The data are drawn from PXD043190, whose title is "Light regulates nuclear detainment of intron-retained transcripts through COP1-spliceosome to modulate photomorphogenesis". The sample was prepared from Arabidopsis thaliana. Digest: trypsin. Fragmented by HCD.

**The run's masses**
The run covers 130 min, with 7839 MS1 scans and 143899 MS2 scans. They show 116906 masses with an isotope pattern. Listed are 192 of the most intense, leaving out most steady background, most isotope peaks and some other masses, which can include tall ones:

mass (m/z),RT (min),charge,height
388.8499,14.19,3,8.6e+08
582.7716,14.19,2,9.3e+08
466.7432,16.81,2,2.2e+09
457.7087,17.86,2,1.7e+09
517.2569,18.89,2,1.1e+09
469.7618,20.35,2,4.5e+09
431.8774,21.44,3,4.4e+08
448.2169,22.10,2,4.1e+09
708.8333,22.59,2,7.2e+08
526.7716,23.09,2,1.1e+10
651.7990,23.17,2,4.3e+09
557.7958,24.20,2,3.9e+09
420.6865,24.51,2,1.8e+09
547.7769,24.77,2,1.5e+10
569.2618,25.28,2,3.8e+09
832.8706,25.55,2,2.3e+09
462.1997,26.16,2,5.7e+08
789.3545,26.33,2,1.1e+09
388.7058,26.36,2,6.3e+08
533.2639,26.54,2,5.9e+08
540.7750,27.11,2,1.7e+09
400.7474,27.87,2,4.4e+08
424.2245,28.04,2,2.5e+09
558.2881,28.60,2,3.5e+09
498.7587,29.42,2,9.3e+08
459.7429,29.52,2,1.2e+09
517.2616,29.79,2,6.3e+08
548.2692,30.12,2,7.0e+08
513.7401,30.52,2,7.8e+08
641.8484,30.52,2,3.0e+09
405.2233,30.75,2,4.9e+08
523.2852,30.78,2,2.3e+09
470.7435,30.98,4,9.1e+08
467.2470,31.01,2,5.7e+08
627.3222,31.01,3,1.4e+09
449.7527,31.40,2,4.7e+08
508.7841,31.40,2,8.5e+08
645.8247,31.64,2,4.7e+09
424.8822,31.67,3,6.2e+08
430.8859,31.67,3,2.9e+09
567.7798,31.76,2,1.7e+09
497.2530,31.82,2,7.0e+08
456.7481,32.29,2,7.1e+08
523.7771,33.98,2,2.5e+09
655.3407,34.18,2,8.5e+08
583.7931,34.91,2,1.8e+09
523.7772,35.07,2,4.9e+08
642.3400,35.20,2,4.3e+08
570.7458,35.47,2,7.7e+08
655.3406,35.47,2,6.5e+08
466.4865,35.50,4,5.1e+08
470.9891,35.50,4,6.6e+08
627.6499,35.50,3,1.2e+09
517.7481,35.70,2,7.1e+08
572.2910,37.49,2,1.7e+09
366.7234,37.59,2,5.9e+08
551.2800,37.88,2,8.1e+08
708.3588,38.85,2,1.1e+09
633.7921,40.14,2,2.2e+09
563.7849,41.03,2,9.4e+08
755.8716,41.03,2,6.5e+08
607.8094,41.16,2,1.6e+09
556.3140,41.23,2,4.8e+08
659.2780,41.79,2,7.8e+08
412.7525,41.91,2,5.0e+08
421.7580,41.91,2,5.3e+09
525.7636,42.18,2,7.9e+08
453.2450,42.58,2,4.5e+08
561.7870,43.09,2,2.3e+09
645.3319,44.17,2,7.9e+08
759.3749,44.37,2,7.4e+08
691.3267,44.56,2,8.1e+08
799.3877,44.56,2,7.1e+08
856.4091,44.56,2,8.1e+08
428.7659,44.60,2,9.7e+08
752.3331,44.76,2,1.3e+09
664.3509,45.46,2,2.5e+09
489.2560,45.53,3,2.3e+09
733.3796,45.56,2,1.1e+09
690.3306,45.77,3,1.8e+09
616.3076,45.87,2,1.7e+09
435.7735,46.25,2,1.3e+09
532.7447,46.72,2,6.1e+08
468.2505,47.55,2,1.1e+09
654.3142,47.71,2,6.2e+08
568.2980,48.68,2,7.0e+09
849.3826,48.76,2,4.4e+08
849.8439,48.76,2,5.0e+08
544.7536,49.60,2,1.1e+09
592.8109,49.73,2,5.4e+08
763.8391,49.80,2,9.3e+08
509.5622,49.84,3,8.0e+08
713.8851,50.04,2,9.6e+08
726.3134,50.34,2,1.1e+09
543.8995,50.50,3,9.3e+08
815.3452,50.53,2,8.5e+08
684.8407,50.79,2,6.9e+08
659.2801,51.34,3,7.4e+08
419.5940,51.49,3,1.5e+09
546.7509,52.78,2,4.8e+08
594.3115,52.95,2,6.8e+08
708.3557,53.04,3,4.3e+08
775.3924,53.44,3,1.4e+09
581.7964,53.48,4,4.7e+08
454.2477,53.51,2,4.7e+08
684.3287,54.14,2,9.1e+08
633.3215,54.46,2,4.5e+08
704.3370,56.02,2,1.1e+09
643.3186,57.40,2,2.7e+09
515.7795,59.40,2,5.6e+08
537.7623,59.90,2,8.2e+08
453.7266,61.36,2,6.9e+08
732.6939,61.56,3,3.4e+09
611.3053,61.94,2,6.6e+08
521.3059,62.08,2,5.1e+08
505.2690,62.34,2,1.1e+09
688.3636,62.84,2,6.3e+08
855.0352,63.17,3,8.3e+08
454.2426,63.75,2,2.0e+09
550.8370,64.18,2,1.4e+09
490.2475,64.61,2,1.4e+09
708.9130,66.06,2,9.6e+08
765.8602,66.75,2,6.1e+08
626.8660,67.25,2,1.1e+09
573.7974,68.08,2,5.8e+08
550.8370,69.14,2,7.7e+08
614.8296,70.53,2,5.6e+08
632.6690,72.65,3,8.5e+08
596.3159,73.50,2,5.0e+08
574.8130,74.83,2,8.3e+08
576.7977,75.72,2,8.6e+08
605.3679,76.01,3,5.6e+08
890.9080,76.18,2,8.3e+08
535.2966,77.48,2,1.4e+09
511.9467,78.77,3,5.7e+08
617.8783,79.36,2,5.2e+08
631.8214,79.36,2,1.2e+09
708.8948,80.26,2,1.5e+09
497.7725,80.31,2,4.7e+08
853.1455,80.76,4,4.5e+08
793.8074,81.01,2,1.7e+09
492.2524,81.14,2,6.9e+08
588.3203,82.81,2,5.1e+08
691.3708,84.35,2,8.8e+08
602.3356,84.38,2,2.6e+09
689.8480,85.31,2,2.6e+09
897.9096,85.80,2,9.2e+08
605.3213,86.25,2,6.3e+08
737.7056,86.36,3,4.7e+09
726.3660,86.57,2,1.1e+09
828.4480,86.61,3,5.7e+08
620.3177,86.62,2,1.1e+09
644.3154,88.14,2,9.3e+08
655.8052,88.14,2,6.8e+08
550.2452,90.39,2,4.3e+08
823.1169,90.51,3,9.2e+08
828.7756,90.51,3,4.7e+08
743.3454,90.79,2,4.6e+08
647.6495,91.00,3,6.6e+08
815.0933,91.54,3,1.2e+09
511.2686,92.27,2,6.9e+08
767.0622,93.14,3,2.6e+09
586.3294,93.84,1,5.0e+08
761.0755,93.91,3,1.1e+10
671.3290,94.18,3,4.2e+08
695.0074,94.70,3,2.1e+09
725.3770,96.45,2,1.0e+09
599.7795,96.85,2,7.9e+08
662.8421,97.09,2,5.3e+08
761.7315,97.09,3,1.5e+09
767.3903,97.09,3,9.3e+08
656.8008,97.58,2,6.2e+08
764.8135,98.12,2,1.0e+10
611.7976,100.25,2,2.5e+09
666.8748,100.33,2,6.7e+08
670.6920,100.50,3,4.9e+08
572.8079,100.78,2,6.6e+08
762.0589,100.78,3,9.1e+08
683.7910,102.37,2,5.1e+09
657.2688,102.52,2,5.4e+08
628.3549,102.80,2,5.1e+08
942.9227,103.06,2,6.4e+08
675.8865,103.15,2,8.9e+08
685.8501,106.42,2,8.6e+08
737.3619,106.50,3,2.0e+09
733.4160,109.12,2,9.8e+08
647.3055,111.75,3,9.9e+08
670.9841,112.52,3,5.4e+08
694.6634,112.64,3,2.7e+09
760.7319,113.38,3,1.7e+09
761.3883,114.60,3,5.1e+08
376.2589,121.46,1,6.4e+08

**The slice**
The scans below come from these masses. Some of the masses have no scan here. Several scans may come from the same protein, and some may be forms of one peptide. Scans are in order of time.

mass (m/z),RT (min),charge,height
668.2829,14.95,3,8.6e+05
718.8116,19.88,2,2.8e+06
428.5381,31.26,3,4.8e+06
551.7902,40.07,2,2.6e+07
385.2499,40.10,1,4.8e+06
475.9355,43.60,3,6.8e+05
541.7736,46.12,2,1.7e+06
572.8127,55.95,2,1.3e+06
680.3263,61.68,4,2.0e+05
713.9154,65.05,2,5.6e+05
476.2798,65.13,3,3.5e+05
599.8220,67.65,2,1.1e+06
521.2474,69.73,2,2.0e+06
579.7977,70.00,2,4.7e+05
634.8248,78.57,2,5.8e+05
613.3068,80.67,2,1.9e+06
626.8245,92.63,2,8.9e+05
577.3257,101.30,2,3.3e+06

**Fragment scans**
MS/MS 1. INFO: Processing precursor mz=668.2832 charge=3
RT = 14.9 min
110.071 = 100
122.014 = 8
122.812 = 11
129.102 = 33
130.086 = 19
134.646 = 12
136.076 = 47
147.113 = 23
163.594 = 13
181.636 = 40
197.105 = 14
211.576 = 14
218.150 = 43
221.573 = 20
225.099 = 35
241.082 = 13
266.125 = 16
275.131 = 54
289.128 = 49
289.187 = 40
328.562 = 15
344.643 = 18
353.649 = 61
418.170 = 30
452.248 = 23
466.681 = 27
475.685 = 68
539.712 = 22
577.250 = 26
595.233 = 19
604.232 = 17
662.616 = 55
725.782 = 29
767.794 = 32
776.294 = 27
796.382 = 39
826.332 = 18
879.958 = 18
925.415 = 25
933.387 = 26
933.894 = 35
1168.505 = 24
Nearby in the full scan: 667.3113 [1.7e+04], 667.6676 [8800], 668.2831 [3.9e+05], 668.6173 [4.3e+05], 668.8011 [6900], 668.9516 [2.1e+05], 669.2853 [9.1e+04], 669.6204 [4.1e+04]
Best match: HSQSHEEDQEENTYAAK
Estimated confidence: 99%
Source protein: Putative serine protease-like protein (Q8RWB6)
Fragment ions:
110.071 = 100 immonium H
122.014 = 8 ?
122.812 = 11 ?
129.102 = 33 y1-H2O
130.086 = 19 y1-NH3
134.646 = 12 ?
136.076 = 47 immonium Y
147.113 = 23 y1
163.594 = 13 ?
181.636 = 40 ?
197.105 = 14 a2
211.576 = 14 ?
218.150 = 43 y2
221.573 = 20 ?
225.099 = 35 b2
241.082 = 13 ?
266.125 = 16 ?
275.131 = 54 ?
289.128 = 49 b5^2
289.187 = 40 y3
328.562 = 15 ?
344.643 = 18 b6-H2O^2
353.649 = 61 b6^2
418.170 = 30 b7^2
452.248 = 23 y4
466.681 = 27 b8-H2O^2
475.685 = 68 b8^2
539.712 = 22 b9^2
577.250 = 26 b5
595.233 = 19 b10-H2O^2
604.232 = 17 b10^2
662.616 = 55 p-NH3^3
725.782 = 29 b12^2
767.794 = 32 b13-NH3^2
776.294 = 27 b13^2
796.382 = 39 y7
826.332 = 18 ?
879.958 = 18 ?
925.415 = 25 y8
933.387 = 26 y16^2
933.894 = 35 y16^2 iso1
1168.505 = 24 y10

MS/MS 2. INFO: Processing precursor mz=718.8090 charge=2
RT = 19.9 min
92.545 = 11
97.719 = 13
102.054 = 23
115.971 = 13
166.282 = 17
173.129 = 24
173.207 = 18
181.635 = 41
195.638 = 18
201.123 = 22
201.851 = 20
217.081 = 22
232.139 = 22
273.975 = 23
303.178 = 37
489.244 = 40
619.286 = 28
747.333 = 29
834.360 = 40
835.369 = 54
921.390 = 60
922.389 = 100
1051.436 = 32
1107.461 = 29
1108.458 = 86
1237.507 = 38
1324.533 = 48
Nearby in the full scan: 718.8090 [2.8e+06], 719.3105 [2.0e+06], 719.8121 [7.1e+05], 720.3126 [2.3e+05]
Best match: ISEGESSEEADAGR
Estimated confidence: 99%
Source protein: Cysteine protease ATG4b (ATG4B, Q9M1Y0)
Fragment ions:
92.545 = 11 ?
97.719 = 13 ?
102.054 = 23 immonium E
115.971 = 13 ?
166.282 = 17 ?
173.129 = 24 a2
173.207 = 18 ?
181.635 = 41 ?
195.638 = 18 ?
201.123 = 22 b2
201.851 = 20 ?
217.081 = 22 ?
232.139 = 22 y2
273.975 = 23 ?
303.178 = 37 y3
489.244 = 40 y5
619.286 = 28 ?
747.333 = 29 y7
834.360 = 40 y8
835.369 = 54 ?
921.390 = 60 y9
922.389 = 100 ?
1051.436 = 32 ?
1107.461 = 29 y11
1108.458 = 86 ?
1237.507 = 38 ?
1324.533 = 48 ?

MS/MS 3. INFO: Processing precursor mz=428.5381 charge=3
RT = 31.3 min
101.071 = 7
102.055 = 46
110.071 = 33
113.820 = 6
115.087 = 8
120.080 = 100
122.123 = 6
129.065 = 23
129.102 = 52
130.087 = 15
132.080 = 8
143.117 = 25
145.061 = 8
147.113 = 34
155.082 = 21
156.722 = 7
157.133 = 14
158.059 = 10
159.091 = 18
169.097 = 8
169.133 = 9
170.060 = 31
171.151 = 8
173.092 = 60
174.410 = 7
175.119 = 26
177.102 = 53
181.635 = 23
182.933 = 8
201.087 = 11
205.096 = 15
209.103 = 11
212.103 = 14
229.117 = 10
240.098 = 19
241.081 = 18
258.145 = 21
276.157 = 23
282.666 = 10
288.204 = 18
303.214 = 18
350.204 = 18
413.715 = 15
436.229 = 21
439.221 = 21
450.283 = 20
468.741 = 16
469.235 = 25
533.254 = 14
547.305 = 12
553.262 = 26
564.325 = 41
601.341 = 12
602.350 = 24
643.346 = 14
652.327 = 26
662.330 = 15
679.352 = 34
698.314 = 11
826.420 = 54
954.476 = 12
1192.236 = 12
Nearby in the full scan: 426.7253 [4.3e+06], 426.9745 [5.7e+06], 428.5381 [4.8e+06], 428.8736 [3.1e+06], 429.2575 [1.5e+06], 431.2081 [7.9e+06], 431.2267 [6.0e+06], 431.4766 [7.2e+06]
Best match: AEEQFDNFRK
Estimated confidence: 99%
Source protein: Uncharacterized protein (At3g53560, A0A384KTJ9)
Fragment ions:
101.071 = 7 immonium Q
102.055 = 46 immonium E
110.071 = 33 ?
113.820 = 6 ?
115.087 = 8 ?
120.080 = 100 immonium F
122.123 = 6 ?
129.065 = 23 ?
129.102 = 52 y1-H2O
130.087 = 15 y1-NH3
132.080 = 8 ?
143.117 = 25 ?
145.061 = 8 ?
147.113 = 34 y1
155.082 = 21 ?
156.722 = 7 ?
157.133 = 14 ?
158.059 = 10 ?
159.091 = 18 ?
169.097 = 8 ?
169.133 = 9 ?
170.060 = 31 ?
171.151 = 8 ?
173.092 = 60 a2
174.410 = 7 ?
175.119 = 26 ?
177.102 = 53 ?
181.635 = 23 ?
182.933 = 8 ?
201.087 = 11 b2
205.096 = 15 ?
209.103 = 11 ?
212.103 = 14 ?
229.117 = 10 ?
240.098 = 19 ?
241.081 = 18 ?
258.145 = 21 ?
276.157 = 23 ?
282.666 = 10 y4^2
288.204 = 18 ?
303.214 = 18 y2
350.204 = 18 ?
413.715 = 15 y6^2
436.229 = 21 ?
439.221 = 21 ?
450.283 = 20 y3
468.741 = 16 y7-H2O^2
469.235 = 25 ?
533.254 = 14 y8-H2O^2
547.305 = 12 ?
553.262 = 26 ?
564.325 = 41 y4
601.341 = 12 ?
602.350 = 24 ?
643.346 = 14 ?
652.327 = 26 ?
662.330 = 15 y5-NH3
679.352 = 34 y5
698.314 = 11 ?
826.420 = 54 y6
954.476 = 12 y7
1192.236 = 12 ?

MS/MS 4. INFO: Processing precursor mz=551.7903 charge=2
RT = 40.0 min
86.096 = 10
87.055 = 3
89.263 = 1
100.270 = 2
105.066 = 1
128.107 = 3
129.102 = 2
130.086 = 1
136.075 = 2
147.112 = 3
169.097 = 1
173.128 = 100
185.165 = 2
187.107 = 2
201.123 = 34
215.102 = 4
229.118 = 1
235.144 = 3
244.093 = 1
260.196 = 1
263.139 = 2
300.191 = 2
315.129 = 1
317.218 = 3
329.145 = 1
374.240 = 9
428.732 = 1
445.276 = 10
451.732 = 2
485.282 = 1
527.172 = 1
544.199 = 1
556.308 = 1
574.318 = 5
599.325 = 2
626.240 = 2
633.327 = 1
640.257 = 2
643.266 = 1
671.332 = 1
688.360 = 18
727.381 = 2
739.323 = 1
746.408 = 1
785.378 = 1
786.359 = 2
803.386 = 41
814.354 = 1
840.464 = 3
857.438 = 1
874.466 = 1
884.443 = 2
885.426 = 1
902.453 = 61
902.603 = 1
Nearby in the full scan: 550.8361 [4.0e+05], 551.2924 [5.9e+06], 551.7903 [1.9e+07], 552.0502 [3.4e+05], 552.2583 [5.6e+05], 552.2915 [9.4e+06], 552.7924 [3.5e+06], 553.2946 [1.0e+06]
Best match: SIVDNEAGGLK
Estimated confidence: 99%
Source protein: Probable pterin-4-alpha-carbinolamine dehydratase, chloroplastic (ATP1, Q9LU63)
Fragment ions:
86.096 = 10 immonium L/I
87.055 = 3 immonium N
89.263 = 1 ?
100.270 = 2 ?
105.066 = 1 ?
128.107 = 3 ?
129.102 = 2 y1-H2O
130.086 = 1 y1-NH3
136.075 = 2 ?
147.112 = 3 y1
169.097 = 1 ?
173.128 = 100 a2
185.165 = 2 ?
187.107 = 2 int. VD-CO
201.123 = 34 b2
215.102 = 4 int. VD
229.118 = 1 ?
235.144 = 3 ?
244.093 = 1 int. NE
260.196 = 1 y2
263.139 = 2 ?
300.191 = 2 b3
315.129 = 1 int. NEA
317.218 = 3 y3
329.145 = 1 int. VDN
374.240 = 9 y4
428.732 = 1 ?
445.276 = 10 y5
451.732 = 2 y9^2
485.282 = 1 ?
527.172 = 1 ?
544.199 = 1 ?
556.308 = 1 y6-H2O
574.318 = 5 y6
599.325 = 2 ?
626.240 = 2 ?
633.327 = 1 ?
640.257 = 2 ?
643.266 = 1 ?
671.332 = 1 y7-NH3
688.360 = 18 y7
727.381 = 2 ?
739.323 = 1 ?
746.408 = 1 ?
785.378 = 1 y8-H2O
786.359 = 2 b8
803.386 = 41 y8
814.354 = 1 ?
840.464 = 3 ?
857.438 = 1 ?
874.466 = 1 ?
884.443 = 2 y9-H2O
885.426 = 1 y9-NH3
902.453 = 61 y9
902.603 = 1 ?

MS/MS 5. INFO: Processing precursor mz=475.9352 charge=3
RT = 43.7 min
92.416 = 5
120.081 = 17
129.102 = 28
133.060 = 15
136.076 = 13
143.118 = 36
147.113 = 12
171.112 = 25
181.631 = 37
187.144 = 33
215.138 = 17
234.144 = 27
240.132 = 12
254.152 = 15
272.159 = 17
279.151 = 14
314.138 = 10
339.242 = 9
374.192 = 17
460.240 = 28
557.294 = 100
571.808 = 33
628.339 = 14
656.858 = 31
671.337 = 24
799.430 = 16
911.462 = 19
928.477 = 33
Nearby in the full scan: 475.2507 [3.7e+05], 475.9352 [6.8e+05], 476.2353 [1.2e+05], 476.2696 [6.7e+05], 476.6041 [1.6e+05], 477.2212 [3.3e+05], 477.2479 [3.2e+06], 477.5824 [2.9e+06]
Best match: LGITIEKNPPESK
Estimated confidence: 99%
Source protein: (S)-ureidoglycine aminohydrolase cupin domain-containing protein (AN1_LOCUS17616, A0A654FMZ3)
Fragment ions:
92.416 = 5 ?
120.081 = 17 ?
129.102 = 28 y1-H2O
133.060 = 15 ?
136.076 = 13 ?
143.118 = 36 a2
147.113 = 12 y1
171.112 = 25 b2
181.631 = 37 ?
187.144 = 33 int. IT-CO
215.138 = 17 int. IT
234.144 = 27 y2
240.132 = 12 ?
254.152 = 15 int. GIT-H2O
272.159 = 17 int. GIT
279.151 = 14 y5^2
314.138 = 10 ?
339.242 = 9 ?
374.192 = 17 ?
460.240 = 28 y4
557.294 = 100 y5
571.808 = 33 y10^2
628.339 = 14 y11^2
656.858 = 31 y12^2
671.337 = 24 y6
799.430 = 16 y7
911.462 = 19 ?
928.477 = 33 y8

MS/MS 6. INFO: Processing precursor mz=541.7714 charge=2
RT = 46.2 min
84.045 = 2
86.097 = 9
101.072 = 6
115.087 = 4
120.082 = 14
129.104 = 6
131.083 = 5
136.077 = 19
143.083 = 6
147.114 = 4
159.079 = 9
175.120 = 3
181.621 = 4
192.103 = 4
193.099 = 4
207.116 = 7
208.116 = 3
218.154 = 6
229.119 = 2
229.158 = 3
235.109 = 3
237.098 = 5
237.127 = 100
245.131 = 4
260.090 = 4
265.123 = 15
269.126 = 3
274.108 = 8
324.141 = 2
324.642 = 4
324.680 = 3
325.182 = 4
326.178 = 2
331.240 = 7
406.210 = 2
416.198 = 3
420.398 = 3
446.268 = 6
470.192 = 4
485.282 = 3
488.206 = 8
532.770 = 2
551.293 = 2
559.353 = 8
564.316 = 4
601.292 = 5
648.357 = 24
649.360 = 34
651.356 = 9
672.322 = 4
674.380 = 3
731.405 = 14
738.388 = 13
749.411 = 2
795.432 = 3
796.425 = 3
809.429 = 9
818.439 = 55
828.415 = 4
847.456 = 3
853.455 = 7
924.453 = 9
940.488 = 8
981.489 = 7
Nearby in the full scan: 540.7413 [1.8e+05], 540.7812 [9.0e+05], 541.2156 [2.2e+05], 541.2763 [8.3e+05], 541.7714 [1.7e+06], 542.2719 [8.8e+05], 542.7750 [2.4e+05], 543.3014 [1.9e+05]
Best match: TYSGDLDLAK
Estimated confidence: 99%
Source protein: Uncharacterized protein (At3g53560, A0A384KTJ9)
Fragment ions:
84.045 = 2 ?
86.097 = 9 immonium L/I
101.072 = 6 ?
115.087 = 4 ?
120.082 = 14 ?
129.104 = 6 y1-H2O
131.083 = 5 ?
136.077 = 19 immonium Y
143.083 = 6 ?
147.114 = 4 y1
159.079 = 9 ?
175.120 = 3 ?
181.621 = 4 ?
192.103 = 4 ?
193.099 = 4 ?
207.116 = 7 ?
208.116 = 3 ?
218.154 = 6 y2
229.119 = 2 ?
229.158 = 3 ?
235.109 = 3 ?
237.098 = 5 ?
237.127 = 100 a2
245.131 = 4 ?
260.090 = 4 int. SGD
265.123 = 15 b2
269.126 = 3 ?
274.108 = 8 ?
324.141 = 2 ?
324.642 = 4 ?
324.680 = 3 ?
325.182 = 4 ?
326.178 = 2 ?
331.240 = 7 y3
406.210 = 2 ?
416.198 = 3 ?
420.398 = 3 ?
446.268 = 6 y4
470.192 = 4 ?
485.282 = 3 ?
488.206 = 8 ?
532.770 = 2 p-H2O^2
551.293 = 2 ?
559.353 = 8 y5
564.316 = 4 ?
601.292 = 5 ?
648.357 = 24 ?
649.360 = 34 ?
651.356 = 9 ?
672.322 = 4 ?
674.380 = 3 y6
731.405 = 14 y7
738.388 = 13 ?
749.411 = 2 ?
795.432 = 3 ?
796.425 = 3 ?
809.429 = 9 ?
818.439 = 55 y8
828.415 = 4 ?
847.456 = 3 ?
853.455 = 7 ?
924.453 = 9 ?
940.488 = 8 ?
981.489 = 7 ?

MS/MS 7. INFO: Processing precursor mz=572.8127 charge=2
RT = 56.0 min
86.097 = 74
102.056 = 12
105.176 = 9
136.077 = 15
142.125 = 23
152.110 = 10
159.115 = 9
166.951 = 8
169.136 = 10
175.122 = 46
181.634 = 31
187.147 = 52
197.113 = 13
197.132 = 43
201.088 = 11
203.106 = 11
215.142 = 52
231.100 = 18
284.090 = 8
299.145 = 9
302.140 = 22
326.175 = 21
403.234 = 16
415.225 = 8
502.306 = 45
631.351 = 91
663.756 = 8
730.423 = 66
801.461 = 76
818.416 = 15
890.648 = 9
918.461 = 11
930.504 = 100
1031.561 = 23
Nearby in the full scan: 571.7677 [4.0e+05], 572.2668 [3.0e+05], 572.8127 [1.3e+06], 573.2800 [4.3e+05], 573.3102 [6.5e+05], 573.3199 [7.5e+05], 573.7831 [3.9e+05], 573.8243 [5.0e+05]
Best match: LTEAVEVIDR
Estimated confidence: 99%
Source protein: Uncharacterized protein (At3g53560, A0A384KTJ9)
Fragment ions:
86.097 = 74 immonium L/I
102.056 = 12 immonium E
105.176 = 9 ?
136.077 = 15 ?
142.125 = 23 ?
152.110 = 10 ?
159.115 = 9 ?
166.951 = 8 ?
169.136 = 10 ?
175.122 = 46 y1
181.634 = 31 ?
187.147 = 52 a2
197.113 = 13 ?
197.132 = 43 b2-H2O
201.088 = 11 int. EA
203.106 = 11 int. TE-CO
215.142 = 52 b2
231.100 = 18 int. TE
284.090 = 8 ?
299.145 = 9 ?
302.140 = 22 int. TEA
326.175 = 21 b3-H2O
403.234 = 16 y3
415.225 = 8 b4
502.306 = 45 y4
631.351 = 91 y5
663.756 = 8 ?
730.423 = 66 y6
801.461 = 76 y7
818.416 = 15 ?
890.648 = 9 ?
918.461 = 11 ?
930.504 = 100 y8
1031.561 = 23 y9

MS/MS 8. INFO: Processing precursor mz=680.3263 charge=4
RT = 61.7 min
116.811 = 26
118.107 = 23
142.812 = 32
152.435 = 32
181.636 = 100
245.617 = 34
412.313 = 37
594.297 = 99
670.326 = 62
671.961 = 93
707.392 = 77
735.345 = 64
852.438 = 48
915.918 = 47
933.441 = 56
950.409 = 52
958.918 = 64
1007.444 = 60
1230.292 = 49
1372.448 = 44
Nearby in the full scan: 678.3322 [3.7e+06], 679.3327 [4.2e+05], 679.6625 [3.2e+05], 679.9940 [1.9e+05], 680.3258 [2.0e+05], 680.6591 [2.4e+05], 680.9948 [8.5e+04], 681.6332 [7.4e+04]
Best match: not identified

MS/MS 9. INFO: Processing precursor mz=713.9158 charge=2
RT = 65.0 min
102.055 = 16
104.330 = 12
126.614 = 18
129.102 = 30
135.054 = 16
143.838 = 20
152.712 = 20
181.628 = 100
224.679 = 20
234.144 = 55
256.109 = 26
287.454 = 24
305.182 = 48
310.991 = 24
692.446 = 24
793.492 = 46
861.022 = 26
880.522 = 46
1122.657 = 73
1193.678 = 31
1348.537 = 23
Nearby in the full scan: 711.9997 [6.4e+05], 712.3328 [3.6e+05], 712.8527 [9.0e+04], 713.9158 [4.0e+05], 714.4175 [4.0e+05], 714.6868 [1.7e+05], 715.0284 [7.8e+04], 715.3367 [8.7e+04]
Best match: VVRPILDSLEASK
Estimated confidence: 90%
Source protein: Fiber protein Fb11 (AN1_LOCUS11182, A0A654F3S4)
Fragment ions:
102.055 = 16 immonium E
104.330 = 12 ?
126.614 = 18 ?
129.102 = 30 y1-H2O
135.054 = 16 ?
143.838 = 20 ?
152.712 = 20 ?
181.628 = 100 ?
224.679 = 20 ?
234.144 = 55 y2
256.109 = 26 ?
287.454 = 24 ?
305.182 = 48 y3
310.991 = 24 ?
692.446 = 24 ?
793.492 = 46 b7
861.022 = 26 ?
880.522 = 46 b8
1122.657 = 73 b10
1193.678 = 31 b11
1348.537 = 23 ?

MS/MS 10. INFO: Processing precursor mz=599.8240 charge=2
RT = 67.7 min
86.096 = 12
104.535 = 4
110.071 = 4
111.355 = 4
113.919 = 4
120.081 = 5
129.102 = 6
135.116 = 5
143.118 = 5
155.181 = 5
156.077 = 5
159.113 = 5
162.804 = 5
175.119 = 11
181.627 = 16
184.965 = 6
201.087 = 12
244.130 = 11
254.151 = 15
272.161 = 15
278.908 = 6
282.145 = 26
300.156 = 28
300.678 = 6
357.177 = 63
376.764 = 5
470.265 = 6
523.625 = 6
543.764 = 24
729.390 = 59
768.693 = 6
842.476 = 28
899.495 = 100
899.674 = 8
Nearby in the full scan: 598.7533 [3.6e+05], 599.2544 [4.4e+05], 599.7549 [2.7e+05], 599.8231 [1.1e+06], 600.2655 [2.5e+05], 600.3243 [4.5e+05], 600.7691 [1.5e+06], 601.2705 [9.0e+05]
Best match: (ac)-ASVGIEPSAAVR
Estimated confidence: 99%
Source protein: Shaggy-related protein kinase gamma (ASK3, P43289)
Fragment ions:
86.096 = 12 immonium L/I
104.535 = 4 ?
110.071 = 4 ?
111.355 = 4 ?
113.919 = 4 ?
120.081 = 5 ?
129.102 = 6 ?
135.116 = 5 ?
143.118 = 5 ?
155.181 = 5 ?
156.077 = 5 ?
159.113 = 5 ?
162.804 = 5 ?
175.119 = 11 y1
181.627 = 16 ?
184.965 = 6 ?
201.087 = 12 b2
244.130 = 11 int. SVG
254.151 = 15 ?
272.161 = 15 a3
278.908 = 6 ?
282.145 = 26 b3-H2O
300.156 = 28 b3
300.678 = 6 y6^2
357.177 = 63 b4
376.764 = 5 ?
470.265 = 6 b5
523.625 = 6 ?
543.764 = 24 ?
729.390 = 59 y7
768.693 = 6 ?
842.476 = 28 y8
899.495 = 100 y9
899.674 = 8 ?

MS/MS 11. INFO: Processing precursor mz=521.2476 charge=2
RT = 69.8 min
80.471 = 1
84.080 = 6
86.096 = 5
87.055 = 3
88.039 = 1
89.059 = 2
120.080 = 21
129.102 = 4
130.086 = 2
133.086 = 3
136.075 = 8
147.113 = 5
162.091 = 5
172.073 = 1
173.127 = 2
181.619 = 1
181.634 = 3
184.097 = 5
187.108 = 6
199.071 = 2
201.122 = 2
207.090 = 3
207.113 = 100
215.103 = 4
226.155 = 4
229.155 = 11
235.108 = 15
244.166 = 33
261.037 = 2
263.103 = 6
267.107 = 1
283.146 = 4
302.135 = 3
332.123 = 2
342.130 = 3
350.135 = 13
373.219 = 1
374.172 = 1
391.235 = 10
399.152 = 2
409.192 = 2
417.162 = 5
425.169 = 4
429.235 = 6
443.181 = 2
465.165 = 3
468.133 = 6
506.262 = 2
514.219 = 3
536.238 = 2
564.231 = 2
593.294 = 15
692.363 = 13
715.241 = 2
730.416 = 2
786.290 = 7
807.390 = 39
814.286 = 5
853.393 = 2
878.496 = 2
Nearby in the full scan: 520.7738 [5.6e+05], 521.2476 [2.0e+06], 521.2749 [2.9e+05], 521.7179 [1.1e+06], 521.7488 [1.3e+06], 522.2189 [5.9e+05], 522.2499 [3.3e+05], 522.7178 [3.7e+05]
Best match: SFDVSDFPK
Estimated confidence: 99%
Source protein: Furry (F13G24.260, Q9SD78)
Fragment ions:
80.471 = 1 ?
84.080 = 6 immonium K-NH3
86.096 = 5 ?
87.055 = 3 ?
88.039 = 1 immonium D
89.059 = 2 ?
120.080 = 21 immonium F
129.102 = 4 y1-H2O
130.086 = 2 y1-NH3
133.086 = 3 ?
136.075 = 8 ?
147.113 = 5 y1
162.091 = 5 ?
172.073 = 1 ?
173.127 = 2 ?
181.619 = 1 ?
181.634 = 3 ?
184.097 = 5 ?
187.108 = 6 int. VS
199.071 = 2 ?
201.122 = 2 ?
207.090 = 3 ?
207.113 = 100 a2
215.103 = 4 int. DV
226.155 = 4 y2-H2O
229.155 = 11 ?
235.108 = 15 b2
244.166 = 33 y2
261.037 = 2 ?
263.103 = 6 int. FD
267.107 = 1 ?
283.146 = 4 ?
302.135 = 3 int. DVS
332.123 = 2 b3-H2O
342.130 = 3 ?
350.135 = 13 b3
373.219 = 1 ?
374.172 = 1 ?
391.235 = 10 y3
399.152 = 2 ?
409.192 = 2 ?
417.162 = 5 int. DVSD
425.169 = 4 ?
429.235 = 6 ?
443.181 = 2 ?
465.165 = 3 ?
468.133 = 6 ?
506.262 = 2 y4
514.219 = 3 ?
536.238 = 2 b5
564.231 = 2 ?
593.294 = 15 y5
692.363 = 13 y6
715.241 = 2 ?
730.416 = 2 ?
786.290 = 7 ?
807.390 = 39 y7
814.286 = 5 ?
853.393 = 2 ?
878.496 = 2 ?

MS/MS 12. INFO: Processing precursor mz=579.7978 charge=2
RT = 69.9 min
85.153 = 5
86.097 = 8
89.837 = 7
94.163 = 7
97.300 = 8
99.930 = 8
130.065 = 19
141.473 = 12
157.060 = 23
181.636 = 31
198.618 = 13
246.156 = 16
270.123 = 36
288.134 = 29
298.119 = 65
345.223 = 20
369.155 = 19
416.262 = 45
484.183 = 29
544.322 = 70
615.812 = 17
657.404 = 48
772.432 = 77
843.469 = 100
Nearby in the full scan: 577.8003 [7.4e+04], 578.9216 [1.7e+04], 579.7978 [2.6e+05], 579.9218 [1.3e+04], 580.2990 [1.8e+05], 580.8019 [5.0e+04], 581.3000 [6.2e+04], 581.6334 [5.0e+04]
Best match: EWADLQAVAR
Estimated confidence: 99%
Source protein: Probable pectin methyltransferase QUA3 (QUA3, Q93W95)
Fragment ions:
85.153 = 5 ?
86.097 = 8 immonium L/I
89.837 = 7 ?
94.163 = 7 ?
97.300 = 8 ?
99.930 = 8 ?
130.065 = 19 ?
141.473 = 12 ?
157.060 = 23 ?
181.636 = 31 ?
198.618 = 13 ?
246.156 = 16 y2
270.123 = 36 ?
288.134 = 29 a2
298.119 = 65 b2-H2O
345.223 = 20 y3
369.155 = 19 b3-H2O
416.262 = 45 y4
484.183 = 29 b4-H2O
544.322 = 70 y5
615.812 = 17 ?
657.404 = 48 y6
772.432 = 77 y7
843.469 = 100 y8

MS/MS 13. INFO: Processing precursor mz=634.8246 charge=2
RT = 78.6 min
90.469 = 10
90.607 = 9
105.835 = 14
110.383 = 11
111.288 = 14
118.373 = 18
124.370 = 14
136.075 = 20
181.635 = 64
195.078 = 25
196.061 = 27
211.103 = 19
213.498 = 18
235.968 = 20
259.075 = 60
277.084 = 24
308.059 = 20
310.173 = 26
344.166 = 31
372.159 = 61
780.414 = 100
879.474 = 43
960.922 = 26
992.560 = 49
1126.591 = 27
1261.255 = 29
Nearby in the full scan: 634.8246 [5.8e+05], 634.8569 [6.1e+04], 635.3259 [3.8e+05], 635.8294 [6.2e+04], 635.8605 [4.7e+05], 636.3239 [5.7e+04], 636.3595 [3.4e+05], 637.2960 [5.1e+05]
Best match: EM(ox)LVVEELYK
Estimated confidence: 90%
Source protein: hypothetical protein (At5g48790, A0A178UIU7)
Fragment ions:
90.469 = 10 ?
90.607 = 9 ?
105.835 = 14 ?
110.383 = 11 ?
111.288 = 14 ?
118.373 = 18 ?
124.370 = 14 ?
136.075 = 20 immonium Y
181.635 = 64 ?
195.078 = 25 ?
196.061 = 27 ?
211.103 = 19 ?
213.498 = 18 ?
235.968 = 20 ?
259.075 = 60 b2-H2O
277.084 = 24 b2
308.059 = 20 ?
310.173 = 26 y2
344.166 = 31 ?
372.159 = 61 b3-H2O
780.414 = 100 y6
879.474 = 43 y7
960.922 = 26 ?
992.560 = 49 y8
1126.591 = 27 ?
1261.255 = 29 ?

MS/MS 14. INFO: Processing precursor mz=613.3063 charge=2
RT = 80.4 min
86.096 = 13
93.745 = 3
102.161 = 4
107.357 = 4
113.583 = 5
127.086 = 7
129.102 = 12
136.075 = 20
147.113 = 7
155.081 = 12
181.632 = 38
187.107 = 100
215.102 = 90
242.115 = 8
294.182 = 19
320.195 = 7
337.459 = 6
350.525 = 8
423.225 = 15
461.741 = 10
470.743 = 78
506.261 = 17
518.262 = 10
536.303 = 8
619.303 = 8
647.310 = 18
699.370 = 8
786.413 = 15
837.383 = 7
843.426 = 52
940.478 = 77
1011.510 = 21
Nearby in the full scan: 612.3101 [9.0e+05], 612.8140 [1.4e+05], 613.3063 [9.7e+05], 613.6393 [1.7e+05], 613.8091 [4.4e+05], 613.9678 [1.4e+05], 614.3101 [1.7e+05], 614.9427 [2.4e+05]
Best match: DVAPGSYLEFK
Estimated confidence: 99%
Source protein: Putative serine protease-like protein (Q8RWB6)
Fragment ions:
86.096 = 13 immonium L/I
93.745 = 3 ?
102.161 = 4 ?
107.357 = 4 ?
113.583 = 5 ?
127.086 = 7 int. PG-CO
129.102 = 12 y1-H2O
136.075 = 20 immonium Y
147.113 = 7 y1
155.081 = 12 int. PG
181.632 = 38 ?
187.107 = 100 a2
215.102 = 90 b2
242.115 = 8 int. PGS
294.182 = 19 y2
320.195 = 7 ?
337.459 = 6 ?
350.525 = 8 ?
423.225 = 15 y3
461.741 = 10 y8-H2O^2
470.743 = 78 y8^2
506.261 = 17 y9^2
518.262 = 10 int. PGSYL
536.303 = 8 y4
619.303 = 8 ?
647.310 = 18 ?
699.370 = 8 y5
786.413 = 15 y6
837.383 = 7 ?
843.426 = 52 y7
940.478 = 77 y8
1011.510 = 21 y9

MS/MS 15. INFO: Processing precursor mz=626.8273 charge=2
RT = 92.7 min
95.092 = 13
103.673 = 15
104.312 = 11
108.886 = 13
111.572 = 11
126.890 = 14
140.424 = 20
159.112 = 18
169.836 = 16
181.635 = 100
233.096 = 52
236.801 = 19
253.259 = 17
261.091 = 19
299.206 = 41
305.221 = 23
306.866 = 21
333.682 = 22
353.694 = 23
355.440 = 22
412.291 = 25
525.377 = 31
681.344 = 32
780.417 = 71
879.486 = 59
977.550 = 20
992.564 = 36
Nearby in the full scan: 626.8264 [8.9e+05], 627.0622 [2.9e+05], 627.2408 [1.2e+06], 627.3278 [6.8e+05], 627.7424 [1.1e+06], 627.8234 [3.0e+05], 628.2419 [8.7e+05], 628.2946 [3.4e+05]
Compared with scan 13, this peptide measures about 15.99 Da lighter. Shared peaks include scan 13's y6, y7 and y8. Shifted by that mass: that scan's b2 to 261.091.
Best match: EMLVVEELYK
Estimated confidence: 85%
Source protein: hypothetical protein (At5g48790, A0A178UIU7)
Fragment ions:
95.092 = 13 ?
103.673 = 15 ?
104.312 = 11 ?
108.886 = 13 ?
111.572 = 11 ?
126.890 = 14 ?
140.424 = 20 ?
159.112 = 18 ?
169.836 = 16 ?
181.635 = 100 ?
233.096 = 52 a2
236.801 = 19 ?
253.259 = 17 ?
261.091 = 19 b2
299.206 = 41 ?
305.221 = 23 ?
306.866 = 21 ?
333.682 = 22 ?
353.694 = 23 ?
355.440 = 22 ?
412.291 = 25 ?
525.377 = 31 ?
681.344 = 32 y5
780.417 = 71 y6
879.486 = 59 y7
977.550 = 20 ?
992.564 = 36 y8

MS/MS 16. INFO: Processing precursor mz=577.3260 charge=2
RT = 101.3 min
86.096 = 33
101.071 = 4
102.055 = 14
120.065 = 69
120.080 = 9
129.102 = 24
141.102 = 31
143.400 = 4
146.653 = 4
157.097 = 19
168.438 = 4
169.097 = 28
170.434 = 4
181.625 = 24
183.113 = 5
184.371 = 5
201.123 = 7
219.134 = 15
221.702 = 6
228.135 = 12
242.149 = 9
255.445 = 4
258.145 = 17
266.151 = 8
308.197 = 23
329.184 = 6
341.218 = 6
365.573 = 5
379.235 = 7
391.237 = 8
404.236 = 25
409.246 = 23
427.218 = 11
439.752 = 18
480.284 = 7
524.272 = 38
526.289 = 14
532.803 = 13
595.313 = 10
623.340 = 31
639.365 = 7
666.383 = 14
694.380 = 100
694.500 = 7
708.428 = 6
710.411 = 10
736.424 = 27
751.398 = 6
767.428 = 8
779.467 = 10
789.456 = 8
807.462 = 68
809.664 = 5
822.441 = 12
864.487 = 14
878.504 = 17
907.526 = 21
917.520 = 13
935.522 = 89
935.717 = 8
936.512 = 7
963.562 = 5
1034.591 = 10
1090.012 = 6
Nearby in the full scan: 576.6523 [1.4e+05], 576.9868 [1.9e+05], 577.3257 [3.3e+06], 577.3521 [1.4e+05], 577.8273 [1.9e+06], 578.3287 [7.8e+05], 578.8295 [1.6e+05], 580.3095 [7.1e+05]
Best match: APPLTDVIAGVT
Estimated confidence: 98%
Source protein: Fiber protein Fb11 (AN1_LOCUS11182, A0A654F3S4)
Fragment ions:
86.096 = 33 immonium L/I
101.071 = 4 ?
102.055 = 14 y1-H2O
120.065 = 69 y1
120.080 = 9 ?
129.102 = 24 int. GV-CO
141.102 = 31 a2
143.400 = 4 ?
146.653 = 4 ?
157.097 = 19 int. GV
168.438 = 4 ?
169.097 = 28 b2
170.434 = 4 ?
181.625 = 24 ?
183.113 = 5 ?
184.371 = 5 ?
201.123 = 7 y2-H2O
219.134 = 15 y2
221.702 = 6 ?
228.135 = 12 int. AGV
242.149 = 9 int. IAG
255.445 = 4 ?
258.145 = 17 y3-H2O
266.151 = 8 b3
308.197 = 23 int. PPL
329.184 = 6 y4-H2O
341.218 = 6 int. VIAG
365.573 = 5 ?
379.235 = 7 b4
391.237 = 8 ?
404.236 = 25 ?
409.246 = 23 int. PPLT
427.218 = 11 int. PLTD
439.752 = 18 ?
480.284 = 7 b5
524.272 = 38 int. PPLTD
526.289 = 14 int. PLTDV
532.803 = 13 ?
595.313 = 10 b6
623.340 = 31 int. PPLTDV
639.365 = 7 ?
666.383 = 14 a7
694.380 = 100 b7
694.500 = 7 ?
708.428 = 6 ?
710.411 = 10 ?
736.424 = 27 ?
751.398 = 6 ?
767.428 = 8 ?
779.467 = 10 a8
789.456 = 8 b8-H2O
807.462 = 68 b8
809.664 = 5 ?
822.441 = 12 ?
864.487 = 14 ?
878.504 = 17 b9
907.526 = 21 a10
917.520 = 13 b10-H2O
935.522 = 89 b10
935.717 = 8 ?
936.512 = 7 ?
963.562 = 5 ?
1034.591 = 10 b11
1090.012 = 6 ?

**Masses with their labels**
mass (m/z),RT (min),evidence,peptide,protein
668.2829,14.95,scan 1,HSQSHEEDQEENTYAAK,Putative serine protease-like protein (Q8RWB6)
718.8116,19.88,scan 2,ISEGESSEEADAGR,ATG4B
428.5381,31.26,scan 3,AEEQFDNFRK,Uncharacterized protein (A0A384KTJ9)
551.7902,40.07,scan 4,SIVDNEAGGLK,ATP1
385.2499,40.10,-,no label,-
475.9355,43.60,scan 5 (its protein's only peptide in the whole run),LGITIEKNPPESK,(S)-ureidoglycine aminohydrolase cupin domain-containing protein (A0A654FMZ3) (rests on one peptide)
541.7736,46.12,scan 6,TYSGDLDLAK,Uncharacterized protein (A0A384KTJ9)
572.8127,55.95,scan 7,LTEAVEVIDR,Uncharacterized protein (A0A384KTJ9)
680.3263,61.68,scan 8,no label,-
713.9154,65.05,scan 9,VVRPILDSLEASK,Fiber protein Fb11 (A0A654F3S4)
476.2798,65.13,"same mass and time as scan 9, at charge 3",VVRPILDSLEASK,Fiber protein Fb11 (A0A654F3S4)
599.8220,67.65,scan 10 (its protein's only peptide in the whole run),(ac)-ASVGIEPSAAVR,ASK3 (rests on one peptide)
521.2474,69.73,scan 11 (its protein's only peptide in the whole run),SFDVSDFPK,F13G24.260 (rests on one peptide)
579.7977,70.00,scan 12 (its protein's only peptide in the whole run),EWADLQAVAR,QUA3 (rests on one peptide)
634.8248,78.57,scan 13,EM(ox)LVVEELYK,hypothetical protein (A0A178UIU7)
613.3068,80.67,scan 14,DVAPGSYLEFK,Putative serine protease-like protein (Q8RWB6)
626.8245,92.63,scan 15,EMLVVEELYK,hypothetical protein (A0A178UIU7)
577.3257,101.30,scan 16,APPLTDVIAGVT,Fiber protein Fb11 (A0A654F3S4)

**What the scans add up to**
- Scans 1 and 14: 2 peptides of Putative serine protease-like protein (Q8RWB6). These scans cover residues 81-97 and 275-285 of its 434 residues.
- Scans 3, 6 and 7: 3 peptides of Uncharacterized protein (At3g53560, A0A384KTJ9). These scans cover residues 194-203, 223-232 and 340-349 of its 388 residues.
- Scans 9 and 16: 2 peptides of Fiber protein Fb11 (AN1_LOCUS11182, A0A654F3S4). These scans cover residues 33-45 and 49-60 of its 65 residues.